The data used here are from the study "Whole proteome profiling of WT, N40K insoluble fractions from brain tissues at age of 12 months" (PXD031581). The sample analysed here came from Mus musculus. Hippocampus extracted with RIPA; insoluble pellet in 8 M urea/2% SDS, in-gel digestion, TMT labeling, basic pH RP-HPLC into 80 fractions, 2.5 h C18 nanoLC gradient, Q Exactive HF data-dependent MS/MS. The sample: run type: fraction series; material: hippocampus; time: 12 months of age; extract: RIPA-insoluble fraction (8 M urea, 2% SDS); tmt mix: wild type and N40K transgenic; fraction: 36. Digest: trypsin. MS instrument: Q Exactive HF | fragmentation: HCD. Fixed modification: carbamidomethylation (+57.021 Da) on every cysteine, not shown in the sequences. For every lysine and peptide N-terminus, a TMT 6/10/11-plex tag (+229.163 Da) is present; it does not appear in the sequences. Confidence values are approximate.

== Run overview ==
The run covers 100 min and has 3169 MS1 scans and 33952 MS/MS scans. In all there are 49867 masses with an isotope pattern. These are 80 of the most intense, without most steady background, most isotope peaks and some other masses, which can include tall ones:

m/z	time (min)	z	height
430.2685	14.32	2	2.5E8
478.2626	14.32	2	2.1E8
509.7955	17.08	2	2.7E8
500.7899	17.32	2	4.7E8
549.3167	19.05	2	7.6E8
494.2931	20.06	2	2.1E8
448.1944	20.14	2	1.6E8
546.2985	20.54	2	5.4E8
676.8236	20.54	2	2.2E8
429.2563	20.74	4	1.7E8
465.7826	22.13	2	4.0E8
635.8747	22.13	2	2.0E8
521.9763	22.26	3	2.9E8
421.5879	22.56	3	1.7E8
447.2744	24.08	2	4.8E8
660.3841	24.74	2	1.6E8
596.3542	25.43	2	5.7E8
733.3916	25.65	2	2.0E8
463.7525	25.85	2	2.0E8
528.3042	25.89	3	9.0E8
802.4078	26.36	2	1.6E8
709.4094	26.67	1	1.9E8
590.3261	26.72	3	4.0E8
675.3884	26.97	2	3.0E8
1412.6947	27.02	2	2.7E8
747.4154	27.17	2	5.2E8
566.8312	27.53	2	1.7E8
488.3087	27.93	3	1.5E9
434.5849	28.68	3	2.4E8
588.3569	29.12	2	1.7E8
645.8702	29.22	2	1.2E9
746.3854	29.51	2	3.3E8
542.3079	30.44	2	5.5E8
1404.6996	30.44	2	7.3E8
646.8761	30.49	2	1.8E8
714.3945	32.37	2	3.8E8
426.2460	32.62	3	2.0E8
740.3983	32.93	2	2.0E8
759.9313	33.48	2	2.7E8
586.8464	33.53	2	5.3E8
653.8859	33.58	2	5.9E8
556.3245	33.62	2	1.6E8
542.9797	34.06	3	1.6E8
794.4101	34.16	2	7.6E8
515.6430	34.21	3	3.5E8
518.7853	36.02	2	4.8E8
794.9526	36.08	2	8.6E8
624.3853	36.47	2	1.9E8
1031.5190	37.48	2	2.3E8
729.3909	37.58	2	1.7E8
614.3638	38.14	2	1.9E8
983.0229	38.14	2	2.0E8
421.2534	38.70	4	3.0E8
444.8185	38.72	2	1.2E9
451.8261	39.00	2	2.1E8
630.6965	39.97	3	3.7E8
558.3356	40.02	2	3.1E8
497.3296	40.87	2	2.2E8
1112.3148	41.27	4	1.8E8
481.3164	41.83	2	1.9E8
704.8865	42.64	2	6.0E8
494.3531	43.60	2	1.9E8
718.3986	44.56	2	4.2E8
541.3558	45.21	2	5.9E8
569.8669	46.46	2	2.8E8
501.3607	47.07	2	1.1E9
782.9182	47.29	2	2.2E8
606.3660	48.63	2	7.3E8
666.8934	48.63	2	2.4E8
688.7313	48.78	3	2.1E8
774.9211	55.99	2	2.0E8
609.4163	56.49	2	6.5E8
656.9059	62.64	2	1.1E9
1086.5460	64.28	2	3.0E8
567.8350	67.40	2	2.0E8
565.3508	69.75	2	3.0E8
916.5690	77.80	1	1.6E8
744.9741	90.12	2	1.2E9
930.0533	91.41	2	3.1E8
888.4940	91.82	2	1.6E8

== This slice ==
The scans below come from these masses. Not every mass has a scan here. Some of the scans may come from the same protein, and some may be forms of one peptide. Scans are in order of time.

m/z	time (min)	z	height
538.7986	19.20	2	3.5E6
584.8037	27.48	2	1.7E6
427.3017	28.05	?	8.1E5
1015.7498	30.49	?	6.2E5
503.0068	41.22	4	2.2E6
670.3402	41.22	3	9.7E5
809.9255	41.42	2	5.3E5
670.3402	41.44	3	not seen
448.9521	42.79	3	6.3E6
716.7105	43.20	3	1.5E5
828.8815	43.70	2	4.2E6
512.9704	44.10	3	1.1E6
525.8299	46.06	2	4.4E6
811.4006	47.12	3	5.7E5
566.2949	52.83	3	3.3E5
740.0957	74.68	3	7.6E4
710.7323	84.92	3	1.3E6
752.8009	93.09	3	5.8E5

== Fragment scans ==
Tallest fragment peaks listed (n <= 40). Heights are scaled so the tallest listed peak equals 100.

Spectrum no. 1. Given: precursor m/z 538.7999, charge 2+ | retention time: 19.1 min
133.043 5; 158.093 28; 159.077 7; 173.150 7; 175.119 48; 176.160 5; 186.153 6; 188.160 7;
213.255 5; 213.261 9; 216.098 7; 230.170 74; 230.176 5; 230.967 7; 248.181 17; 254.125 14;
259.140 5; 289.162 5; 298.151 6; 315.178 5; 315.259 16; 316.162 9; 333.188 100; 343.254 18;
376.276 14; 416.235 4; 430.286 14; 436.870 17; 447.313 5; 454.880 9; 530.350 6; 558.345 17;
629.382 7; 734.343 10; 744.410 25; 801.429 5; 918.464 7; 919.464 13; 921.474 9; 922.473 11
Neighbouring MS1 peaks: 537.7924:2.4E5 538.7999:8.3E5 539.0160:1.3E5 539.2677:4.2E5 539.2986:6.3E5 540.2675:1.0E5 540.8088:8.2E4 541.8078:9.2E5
Likeliest peptide: LSQAN(deam)GTR (high)
Source protein: Lethal(2) giant larvae protein homolog 1 (Llgl1, Q80Y17)
Ions assigned: 333.19 [y3]; 230.17 [cleaved tag]; 175.12 [y1]; 158.09 [y1-17]; 744.41 [b5]; 343.25 [b1]; 558.35 [b3]; 315.26 [a1]; 430.29 [b2]; 734.34 [y7]; 316.16 [y3-17]; 216.10 [y4-17^2]; 629.38 [b4]; 159.08 [int GT]; 530.35 [a3]; 801.43 [b6]; 259.14 [y2-17]; 315.18 [y3-18]

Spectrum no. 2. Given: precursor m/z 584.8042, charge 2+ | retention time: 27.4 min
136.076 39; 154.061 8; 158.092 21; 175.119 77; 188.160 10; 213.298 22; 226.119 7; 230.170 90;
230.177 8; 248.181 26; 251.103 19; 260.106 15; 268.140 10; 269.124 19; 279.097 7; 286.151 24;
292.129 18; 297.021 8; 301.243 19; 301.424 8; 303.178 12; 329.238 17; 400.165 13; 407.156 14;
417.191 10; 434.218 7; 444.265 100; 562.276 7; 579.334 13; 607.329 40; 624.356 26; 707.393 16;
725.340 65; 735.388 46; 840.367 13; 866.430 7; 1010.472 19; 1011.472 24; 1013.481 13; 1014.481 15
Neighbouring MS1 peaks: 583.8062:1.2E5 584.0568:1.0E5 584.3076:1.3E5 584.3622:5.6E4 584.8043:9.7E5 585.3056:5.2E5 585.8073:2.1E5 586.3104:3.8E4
Likeliest peptide: VDYQMQR (high)
Source protein: GATOR2 complex protein WDR59 (Wdr59, Q8C0M0)
Ions assigned: 444.27 [b2]; 230.17 [cleaved tag]; 175.12 [y1]; 725.34 [y5]; 735.39 [b4]; 607.33 [b3]; 136.08 [imm Y]; 286.15 [y2-17]; 158.09 [y1-17]; 301.24 [a1]; 251.10 [int DY-28]; 292.13 [int YQ]; 329.24 [b1]; 707.39 [a4]; 260.11 [int QM]; 407.16 [int DYQ]; 579.33 [a3]; 840.37 [y6]; 303.18 [y2]; 417.19 [y3-17]; 562.28 [y4]; 279.10 [int DY]; 866.43 [b5]; 434.22 [y3]

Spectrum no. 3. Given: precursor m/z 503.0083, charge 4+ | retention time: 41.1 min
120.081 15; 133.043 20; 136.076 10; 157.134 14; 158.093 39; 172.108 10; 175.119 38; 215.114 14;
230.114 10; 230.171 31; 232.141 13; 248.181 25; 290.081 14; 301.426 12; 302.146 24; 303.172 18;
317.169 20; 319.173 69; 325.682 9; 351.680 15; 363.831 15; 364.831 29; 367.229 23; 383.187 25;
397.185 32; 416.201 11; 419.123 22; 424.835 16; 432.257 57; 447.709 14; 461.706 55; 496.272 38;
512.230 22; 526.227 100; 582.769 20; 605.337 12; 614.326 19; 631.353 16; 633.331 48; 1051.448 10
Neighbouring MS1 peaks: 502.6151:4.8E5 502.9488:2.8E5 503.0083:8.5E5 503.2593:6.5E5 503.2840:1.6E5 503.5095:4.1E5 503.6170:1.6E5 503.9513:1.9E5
Likeliest peptide: HEHCEELLTQALSGR (high)
Source protein: Arf-GAP with SH3 domain, ANK repeat and PH domain-containing protein 2 (Asap2, Q7SIG6)
Ions assigned: 526.23 [b6^2]; 319.17 [y3]; 432.26 [y4]; 461.71 [b5^2]; 633.33 [b3]; 158.09 [y1-17]; 175.12 [y1]; 496.27 [b2]; 397.19 [b4^2]; 230.17 [cleaved tag]; 302.15 [y3-17]; 367.23 [b1]; 419.12 [int CEE]; 133.04 [imm C(cam)]; 317.17 [b3^2]; 582.77 [b7^2]; 614.33 [y6-17]; 631.35 [y6]; 215.11 [y2-17]; 290.08 [int CE]; 232.14 [y2]; 605.34 [a3]; 1051.45 [b6]; 230.11 [int TQ]

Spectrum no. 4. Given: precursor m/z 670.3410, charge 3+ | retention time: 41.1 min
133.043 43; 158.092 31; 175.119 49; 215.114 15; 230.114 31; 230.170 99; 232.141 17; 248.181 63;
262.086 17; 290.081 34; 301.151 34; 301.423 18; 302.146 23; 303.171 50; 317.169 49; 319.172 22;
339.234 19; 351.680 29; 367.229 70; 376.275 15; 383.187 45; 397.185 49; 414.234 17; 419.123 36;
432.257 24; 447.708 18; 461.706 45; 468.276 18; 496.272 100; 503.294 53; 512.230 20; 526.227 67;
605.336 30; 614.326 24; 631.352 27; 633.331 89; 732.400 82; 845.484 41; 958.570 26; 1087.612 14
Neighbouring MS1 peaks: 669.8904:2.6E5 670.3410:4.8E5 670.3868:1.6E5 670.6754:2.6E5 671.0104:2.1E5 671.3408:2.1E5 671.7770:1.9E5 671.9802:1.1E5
The same neutral mass as scan 3, in a different charge state and at about the same time. Shared peaks include scan 3's b4^2, b5^2, b6^2, y1, y2, y3, y4 and y6.
Likeliest peptide: HEHCEELLTQALSGR (high)
Source protein: Arf-GAP with SH3 domain, ANK repeat and PH domain-containing protein 2 (Asap2, Q7SIG6)
Ions assigned: 496.27 [b2]; 230.17 [cleaved tag]; 633.33 [b3]; 732.40 [y7]; 367.23 [b1]; 526.23 [b6^2]; 503.29 [y5]; 317.17 [b3^2]; 397.19 [b4^2]; 175.12 [y1]; 461.71 [b5^2]; 133.04 [imm C(cam)]; 845.48 [y8]; 419.12 [int CEE]; 301.15 [int TQA]; 290.08 [int CE]; 158.09 [y1-17]; 230.11 [int TQ]; 605.34 [a3]; 631.35 [y6]; 958.57 [y9]; 432.26 [y4]; 614.33 [y6-17]; 302.15 [y3-17]; 319.17 [y3]; 339.23 [a1]; 468.28 [a2]; 262.09 [int CE-28]; 414.23 [int LTQA]; 232.14 [y2]; 215.11 [y2-17]; 1087.61 [y10]

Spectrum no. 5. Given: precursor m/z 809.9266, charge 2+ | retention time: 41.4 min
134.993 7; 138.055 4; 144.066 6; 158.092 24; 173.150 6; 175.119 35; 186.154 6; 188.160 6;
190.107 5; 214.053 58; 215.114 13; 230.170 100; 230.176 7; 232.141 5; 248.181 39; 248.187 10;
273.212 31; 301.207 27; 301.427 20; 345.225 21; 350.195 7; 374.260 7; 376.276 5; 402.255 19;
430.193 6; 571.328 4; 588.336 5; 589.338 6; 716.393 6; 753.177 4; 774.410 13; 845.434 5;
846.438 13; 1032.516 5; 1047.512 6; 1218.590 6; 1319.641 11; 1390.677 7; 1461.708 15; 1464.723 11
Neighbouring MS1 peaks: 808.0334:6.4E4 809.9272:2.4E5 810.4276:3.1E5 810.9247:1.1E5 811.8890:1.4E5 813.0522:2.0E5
Likeliest peptide: ATWQESGGVELGR (high)
Source protein: Insulin receptor substrate 1 (Irs1, P35569)
Ions assigned: 230.17 [cleaved tag]; 175.12 [y1]; 273.21 [a1]; 301.21 [b1]; 158.09 [y1-17]; 345.23 [y3]; 402.26 [b2]; 774.41 [y8]; 215.11 [y2-17]; 374.26 [a2]; 716.39 [b4]; 232.14 [y2]; 588.34 [b3]; 845.43 [b5]

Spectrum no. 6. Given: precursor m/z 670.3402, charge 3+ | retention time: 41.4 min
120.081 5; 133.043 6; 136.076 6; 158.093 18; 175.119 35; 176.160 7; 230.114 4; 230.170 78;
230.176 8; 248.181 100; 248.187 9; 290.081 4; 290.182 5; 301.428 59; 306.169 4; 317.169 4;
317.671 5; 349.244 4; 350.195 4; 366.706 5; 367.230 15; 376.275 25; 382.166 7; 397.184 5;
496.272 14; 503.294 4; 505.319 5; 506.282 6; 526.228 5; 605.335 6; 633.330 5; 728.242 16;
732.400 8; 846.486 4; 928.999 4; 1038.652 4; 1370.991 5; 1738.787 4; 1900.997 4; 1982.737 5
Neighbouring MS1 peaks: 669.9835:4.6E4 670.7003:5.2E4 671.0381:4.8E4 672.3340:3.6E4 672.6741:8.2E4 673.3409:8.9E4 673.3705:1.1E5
Same precursor as scan 4 and at about the same time. Shared peaks include scan 4's b2, b3, b3^2, b4^2, b6^2, y1, y5 and y7.
Likeliest peptide: HEHCEELLTQALSGR (high)
Source protein: Arf-GAP with SH3 domain, ANK repeat and PH domain-containing protein 2 (Asap2, Q7SIG6)
Ions assigned: 230.17 [cleaved tag]; 175.12 [y1]; 158.09 [y1-17]; 367.23 [b1]; 496.27 [b2]; 732.40 [y7]; 605.34 [a3]; 133.04 [imm C(cam)]; 633.33 [b3]; 366.71 [y7^2]; 397.18 [b4^2]; 526.23 [b6^2]; 503.29 [y5]; 317.17 [b3^2]

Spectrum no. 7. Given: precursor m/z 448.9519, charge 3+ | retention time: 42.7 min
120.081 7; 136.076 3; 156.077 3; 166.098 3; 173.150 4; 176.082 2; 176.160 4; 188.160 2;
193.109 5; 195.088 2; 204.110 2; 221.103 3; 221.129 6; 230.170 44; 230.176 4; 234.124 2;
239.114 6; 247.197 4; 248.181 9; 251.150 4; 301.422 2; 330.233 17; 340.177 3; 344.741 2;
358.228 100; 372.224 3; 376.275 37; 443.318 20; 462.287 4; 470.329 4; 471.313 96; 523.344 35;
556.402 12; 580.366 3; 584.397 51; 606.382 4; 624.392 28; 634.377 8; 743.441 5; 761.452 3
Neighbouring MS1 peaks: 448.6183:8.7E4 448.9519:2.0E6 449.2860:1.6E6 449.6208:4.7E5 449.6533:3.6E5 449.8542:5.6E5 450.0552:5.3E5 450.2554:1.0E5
Likeliest peptide: QLLHTFK (high)
Source protein: Fibronectin type III and SPRY domain-containing protein 1 (Fsd1, Q7TPM6)
Ions assigned: 358.23 [b1]; 471.31 [b2]; 584.40 [b3]; 230.17 [cleaved tag]; 376.28 [y1]; 523.34 [y2]; 624.39 [y3]; 443.32 [a2]; 330.23 [a1]; 556.40 [a3]; 120.08 [imm F]; 239.11 [int HT]; 743.44 [y4-18]; 251.15 [int LH]; 606.38 [y3-18]; 372.22 [y4-18^2]; 221.10 [int HT-18]; 761.45 [y4]

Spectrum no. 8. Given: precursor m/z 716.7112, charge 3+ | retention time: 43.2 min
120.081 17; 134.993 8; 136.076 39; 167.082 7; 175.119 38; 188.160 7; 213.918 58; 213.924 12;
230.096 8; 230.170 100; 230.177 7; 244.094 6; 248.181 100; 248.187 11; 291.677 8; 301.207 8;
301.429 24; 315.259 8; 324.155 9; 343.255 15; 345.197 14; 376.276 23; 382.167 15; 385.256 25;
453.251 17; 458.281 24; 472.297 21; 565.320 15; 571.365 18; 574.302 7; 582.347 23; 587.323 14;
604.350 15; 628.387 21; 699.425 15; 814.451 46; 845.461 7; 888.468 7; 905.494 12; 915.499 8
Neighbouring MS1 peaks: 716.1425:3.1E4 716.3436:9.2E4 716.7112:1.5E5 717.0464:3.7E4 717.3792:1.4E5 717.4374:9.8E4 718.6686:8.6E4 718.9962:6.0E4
Likeliest peptide: DLLGADTPCAPPEPGRPR (high)
Source protein: ArfGAP with GTPase domain, ankyrin repeat and PH domain 3 (Agap3, A0A0G2JDW1)
Ions assigned: 230.17 [cleaved tag]; 814.45 [b6]; 175.12 [y1]; 458.28 [b2]; 582.35 [y5]; 628.39 [b4]; 571.37 [b3]; 453.25 [y8^2]; 565.32 [y5-17]; 699.43 [b5]; 345.20 [b1]; 905.49 [y8]; 324.16 [int PPE]; 291.68 [y5^2]; 915.50 [b7]; 888.47 [y8-17]; 244.09 [int GAD]

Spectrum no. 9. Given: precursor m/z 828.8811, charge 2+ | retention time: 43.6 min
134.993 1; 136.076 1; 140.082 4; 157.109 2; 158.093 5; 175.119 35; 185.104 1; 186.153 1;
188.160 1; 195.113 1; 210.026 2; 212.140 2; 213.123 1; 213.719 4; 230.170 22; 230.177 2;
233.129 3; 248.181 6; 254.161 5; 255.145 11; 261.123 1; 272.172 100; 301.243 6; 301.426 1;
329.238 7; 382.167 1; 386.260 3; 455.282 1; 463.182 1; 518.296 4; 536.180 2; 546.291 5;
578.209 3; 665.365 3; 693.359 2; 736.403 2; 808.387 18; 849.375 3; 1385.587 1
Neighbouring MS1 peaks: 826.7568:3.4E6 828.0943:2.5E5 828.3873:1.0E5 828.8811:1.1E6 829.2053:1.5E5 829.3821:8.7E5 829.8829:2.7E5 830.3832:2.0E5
Likeliest peptide: VGCFDPYSDDPR (high)
Source protein: Lethal(2) giant larvae protein homolog 1 (Llgl1, Q80Y17)
Ions assigned: 272.17 [y2]; 175.12 [y1]; 230.17 [cleaved tag]; 808.39 [b5]; 255.15 [y2-17]; 329.24 [b1]; 301.24 [a1]; 158.09 [y1-17]; 546.29 [b3]; 254.16 [y2-18]; 518.30 [a3]; 665.37 [a4]; 386.26 [b2]; 849.38 [y7]; 233.13 [int PY-28]; 578.21 [int PYSDD]; 693.36 [b4]; 157.11 [y1-18]; 261.12 [int PY]; 136.08 [imm Y]; 463.18 [int DPYS]; 1385.59 [b10]

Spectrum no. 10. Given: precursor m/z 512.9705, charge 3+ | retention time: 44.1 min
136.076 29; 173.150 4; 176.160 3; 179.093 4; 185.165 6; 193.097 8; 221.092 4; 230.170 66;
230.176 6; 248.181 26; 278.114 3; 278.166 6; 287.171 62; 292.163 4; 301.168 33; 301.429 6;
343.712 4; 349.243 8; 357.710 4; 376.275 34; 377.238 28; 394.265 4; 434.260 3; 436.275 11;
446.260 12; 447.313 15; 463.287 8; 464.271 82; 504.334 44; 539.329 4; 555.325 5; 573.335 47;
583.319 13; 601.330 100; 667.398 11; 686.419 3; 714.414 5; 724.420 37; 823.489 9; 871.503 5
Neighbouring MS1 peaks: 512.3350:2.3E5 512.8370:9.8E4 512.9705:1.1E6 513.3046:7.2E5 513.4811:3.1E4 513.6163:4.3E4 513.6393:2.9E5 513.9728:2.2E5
Likeliest peptide: FSHLVGYGAK (high)
Source protein: Mitochondrial intermediate peptidase (Mipep, A6H611)
Ions assigned: 601.33 [b3]; 464.27 [b2]; 230.17 [cleaved tag]; 573.34 [a3]; 504.33 [y3]; 724.42 [y5]; 376.28 [y1]; 301.17 [b3^2]; 136.08 [imm Y]; 377.24 [b1]; 447.31 [y2]; 583.32 [b3-18]; 446.26 [b2-18]; 436.28 [a2]; 667.40 [y4]; 823.49 [y6]; 193.10 [int GY-28]; 349.24 [a1]; 714.41 [b4]; 221.09 [int GY]; 292.16 [b3-18^2]; 357.71 [b4^2]; 278.11 [int GYG]; 686.42 [a4]

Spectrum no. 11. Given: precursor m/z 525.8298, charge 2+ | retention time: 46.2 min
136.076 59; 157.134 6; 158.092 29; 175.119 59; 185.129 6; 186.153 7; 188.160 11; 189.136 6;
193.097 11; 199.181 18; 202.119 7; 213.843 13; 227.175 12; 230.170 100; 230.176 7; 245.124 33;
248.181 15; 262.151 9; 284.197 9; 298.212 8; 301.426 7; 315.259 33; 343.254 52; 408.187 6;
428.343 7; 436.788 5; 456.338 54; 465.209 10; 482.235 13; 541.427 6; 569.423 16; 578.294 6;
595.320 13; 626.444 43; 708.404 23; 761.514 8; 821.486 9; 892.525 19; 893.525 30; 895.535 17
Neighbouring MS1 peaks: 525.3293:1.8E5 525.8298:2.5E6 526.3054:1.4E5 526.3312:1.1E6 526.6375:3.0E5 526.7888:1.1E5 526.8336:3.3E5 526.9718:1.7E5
Likeliest peptide: ILIGYSR (high)
Source protein: Lethal(2) giant larvae protein homolog 1 (Llgl1, Q80Y17) (or a close relative)
Ions assigned: 230.17 [cleaved tag]; 136.08 [imm Y]; 175.12 [y1]; 456.34 [b2]; 343.25 [b1]; 626.44 [b4]; 315.26 [a1]; 245.12 [y2-17]; 158.09 [y1-17]; 708.40 [y6]; 199.18 [int LI-28]; 569.42 [b3]; 595.32 [y5]; 482.24 [y4]; 227.18 [int LI]; 465.21 [y4-17]; 262.15 [y2]; 284.20 [int LIG]; 428.34 [a2]; 541.43 [a3]; 408.19 [y3-17]; 578.29 [y5-17]

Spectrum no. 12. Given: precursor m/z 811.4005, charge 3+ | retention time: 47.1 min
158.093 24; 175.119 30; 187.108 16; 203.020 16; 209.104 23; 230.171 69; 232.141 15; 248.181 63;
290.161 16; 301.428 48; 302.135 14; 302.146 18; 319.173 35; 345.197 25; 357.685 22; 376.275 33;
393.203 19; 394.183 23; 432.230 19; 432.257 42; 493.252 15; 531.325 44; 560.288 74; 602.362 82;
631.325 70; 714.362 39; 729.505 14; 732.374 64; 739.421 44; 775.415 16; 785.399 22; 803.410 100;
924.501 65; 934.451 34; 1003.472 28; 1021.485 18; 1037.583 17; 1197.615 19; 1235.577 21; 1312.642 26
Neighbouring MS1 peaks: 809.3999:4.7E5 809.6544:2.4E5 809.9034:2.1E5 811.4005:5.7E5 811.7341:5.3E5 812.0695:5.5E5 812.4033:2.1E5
Likeliest peptide: DSQATAMSVDCLGQHAVLSGR (high)
Source protein: GATOR2 complex protein WDR59 (Wdr59, Q8C0M0)
Ions assigned: 803.41 [b6]; 602.36 [y6]; 560.29 [b3]; 631.33 [b4]; 230.17 [cleaved tag]; 924.50 [y9]; 732.37 [b5]; 531.33 [y5]; 739.42 [y7]; 432.26 [y4]; 714.36 [b5-18]; 319.17 [y3]; 934.45 [b7]; 175.12 [y1]; 1003.47 [b8-18]; 1312.64 [y12]; 345.20 [b1]; 158.09 [y1-17]; 209.10 [int HA]; 394.18 [int GQHA]; 785.40 [b6-18]; 1235.58 [b10]; 432.23 [b2]; 1197.62 [y11]; 1021.49 [b8]; 302.15 [y3-17]; 1037.58 [y10]; 775.42 [a6]; 187.11 [int SV]; 232.14 [y2]; 302.14 [int SVD]

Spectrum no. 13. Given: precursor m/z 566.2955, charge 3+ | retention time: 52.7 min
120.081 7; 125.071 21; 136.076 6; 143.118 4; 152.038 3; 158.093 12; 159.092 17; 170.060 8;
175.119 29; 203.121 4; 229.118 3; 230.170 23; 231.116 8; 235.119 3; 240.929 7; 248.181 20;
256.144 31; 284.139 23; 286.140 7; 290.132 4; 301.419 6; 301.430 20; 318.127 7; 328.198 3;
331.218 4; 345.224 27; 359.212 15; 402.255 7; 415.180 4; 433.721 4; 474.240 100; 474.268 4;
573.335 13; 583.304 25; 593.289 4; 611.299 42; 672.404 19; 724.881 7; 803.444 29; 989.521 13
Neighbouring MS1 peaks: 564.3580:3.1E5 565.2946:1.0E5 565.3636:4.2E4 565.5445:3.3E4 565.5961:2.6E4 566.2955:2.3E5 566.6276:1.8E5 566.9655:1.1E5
Likeliest peptide: EDHPWMVVEGIR (high)
Source protein: Fibronectin type III and SPRY domain-containing protein 1 (Fsd1, Q7TPM6)
Ions assigned: 474.24 [b2]; 611.30 [b3]; 256.14 [int PW-28]; 803.44 [y7]; 175.12 [y1]; 345.22 [y3]; 583.30 [a3]; 284.14 [int PW]; 230.17 [cleaved tag]; 672.40 [y6]; 159.09 [imm W]; 359.21 [b1]; 989.52 [y8]; 573.34 [y5]; 158.09 [y1-17]; 231.12 [int MV]; 286.14 [int VEG]; 318.13 [int WM]; 203.12 [int MV-28]; 331.22 [a1]; 290.13 [int WM-28]; 415.18 [int PWM]; 593.29 [b3-18]; 474.27 [y4]; 235.12 [int HP]; 328.20 [y3-17]; 229.12 [int VE]

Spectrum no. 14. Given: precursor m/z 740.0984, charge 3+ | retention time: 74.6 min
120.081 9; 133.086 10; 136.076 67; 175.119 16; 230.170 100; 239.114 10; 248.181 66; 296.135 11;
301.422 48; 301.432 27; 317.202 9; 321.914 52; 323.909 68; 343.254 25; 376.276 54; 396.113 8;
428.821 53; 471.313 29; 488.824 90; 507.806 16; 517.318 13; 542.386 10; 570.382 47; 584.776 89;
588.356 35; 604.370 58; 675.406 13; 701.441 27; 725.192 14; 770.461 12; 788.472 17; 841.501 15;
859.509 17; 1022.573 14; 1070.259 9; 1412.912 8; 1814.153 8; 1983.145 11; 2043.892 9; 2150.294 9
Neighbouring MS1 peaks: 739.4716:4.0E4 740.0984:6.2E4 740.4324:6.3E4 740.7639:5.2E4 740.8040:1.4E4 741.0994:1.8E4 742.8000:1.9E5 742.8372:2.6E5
Likeliest peptide: SLSALSAYHTGLIAPMK (high)
Source protein: GATOR2 complex protein WDR59 (Wdr59, Q8C0M0)
Ions assigned: 230.17 [cleaved tag]; 136.08 [imm Y]; 604.37 [y3]; 376.28 [y1]; 588.36 [b4]; 701.44 [b5]; 859.51 [b7]; 788.47 [b6]; 841.50 [b7-18]; 1022.57 [b8]; 517.32 [b3]; 675.41 [y4]; 770.46 [b6-18]; 296.14 [int HTG]; 317.20 [b1]

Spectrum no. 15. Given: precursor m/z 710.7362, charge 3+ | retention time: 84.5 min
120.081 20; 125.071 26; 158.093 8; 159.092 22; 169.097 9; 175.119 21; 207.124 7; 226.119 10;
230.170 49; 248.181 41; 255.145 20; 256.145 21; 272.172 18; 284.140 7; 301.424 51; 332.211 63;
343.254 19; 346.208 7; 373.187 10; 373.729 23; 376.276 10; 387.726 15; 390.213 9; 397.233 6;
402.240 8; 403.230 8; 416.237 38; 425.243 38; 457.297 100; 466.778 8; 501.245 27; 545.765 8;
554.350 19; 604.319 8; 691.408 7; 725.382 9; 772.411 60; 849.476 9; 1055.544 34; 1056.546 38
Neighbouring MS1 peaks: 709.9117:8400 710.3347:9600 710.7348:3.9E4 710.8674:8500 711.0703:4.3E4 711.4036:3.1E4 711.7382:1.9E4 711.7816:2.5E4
Likeliest peptide: LNPHTGLLPWPAGFQPR (high)
Source protein: Lethal(2) giant larvae protein homolog 1 (Llgl1, Q80Y17)
Ions assigned: 457.30 [b2]; 772.41 [y7]; 230.17 [cleaved tag]; 425.24 [b6^2]; 1056.55 [y9 iso1]; 416.24 [b6-18^2]; 1055.54 [y9]; 501.25 [int PAGFQ]; 159.09 [imm W]; 175.12 [y1]; 256.15 [int PW-28]; 255.15 [y2-17]; 120.08 [imm F]; 343.25 [b1]; 554.35 [b3]; 272.17 [y2]; 387.73 [b5-18^2]; 373.19 [int FQP]; 226.12 [int QP]; 169.10 [int PA]; 849.48 [b6]; 158.09 [y1-17]; 604.32 [y5]; 346.21 [b4^2]; 284.14 [int PW]; 691.41 [b4]

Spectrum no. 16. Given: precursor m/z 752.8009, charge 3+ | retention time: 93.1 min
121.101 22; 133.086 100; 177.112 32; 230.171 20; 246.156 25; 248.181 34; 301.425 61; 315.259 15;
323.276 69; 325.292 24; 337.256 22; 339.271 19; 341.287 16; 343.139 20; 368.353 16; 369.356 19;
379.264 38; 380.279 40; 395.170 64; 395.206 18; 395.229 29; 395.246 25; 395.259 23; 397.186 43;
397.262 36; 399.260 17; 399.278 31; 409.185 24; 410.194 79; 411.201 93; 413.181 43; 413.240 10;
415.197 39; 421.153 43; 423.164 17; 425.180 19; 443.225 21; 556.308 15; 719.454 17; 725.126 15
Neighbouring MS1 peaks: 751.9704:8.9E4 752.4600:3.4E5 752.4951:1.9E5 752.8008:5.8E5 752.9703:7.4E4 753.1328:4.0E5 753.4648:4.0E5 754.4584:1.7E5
Likeliest peptide: unidentified

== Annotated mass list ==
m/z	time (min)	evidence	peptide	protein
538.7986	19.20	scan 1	LSQAN(deam)GTR	Llgl1
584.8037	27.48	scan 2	VDYQMQR	Wdr59
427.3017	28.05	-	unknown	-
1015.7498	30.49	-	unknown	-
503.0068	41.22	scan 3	HEHCEELLTQALSGR	Asap2
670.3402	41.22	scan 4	HEHCEELLTQALSGR	Asap2
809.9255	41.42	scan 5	ATWQESGGVELGR	Irs1
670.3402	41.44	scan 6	HEHCEELLTQALSGR	Asap2
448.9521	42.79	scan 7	QLLHTFK	Fsd1
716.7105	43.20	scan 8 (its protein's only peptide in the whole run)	DLLGADTPCAPPEPGRPR	Agap3 (rests on one peptide)
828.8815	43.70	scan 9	VGCFDPYSDDPR	Llgl1
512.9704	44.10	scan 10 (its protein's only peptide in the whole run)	FSHLVGYGAK	Mipep (rests on one peptide)
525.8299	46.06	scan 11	ILIGYSR	Llgl1 (or a close relative)
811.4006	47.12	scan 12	DSQATAMSVDCLGQHAVLSGR	Wdr59
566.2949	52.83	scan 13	EDHPWMVVEGIR	Fsd1
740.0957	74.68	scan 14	SLSALSAYHTGLIAPMK	Wdr59
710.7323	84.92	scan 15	LNPHTGLLPWPAGFQPR	Llgl1
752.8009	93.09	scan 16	unknown	-

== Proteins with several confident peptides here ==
- Scans 1, 9, 11 and 15: 4 peptides of Lethal(2) giant larvae protein homolog 1 (Llgl1, Q80Y17). These scans cover residues 210-216, 502-513, 573-589 and 967-974 of its 1036 residues. 1 of the peptides could also come from a close relative.
- Scans 2, 12 and 14: 3 peptides of GATOR2 complex protein WDR59 (Wdr59, Q8C0M0). These scans cover residues 16-36, 316-322 and 572-588 of its 992 residues.
- Scans 7 and 13: 2 peptides of Fibronectin type III and SPRY domain-containing protein 1 (Fsd1, Q7TPM6). These scans cover residues 215-226 and 442-448 of its 496 residues.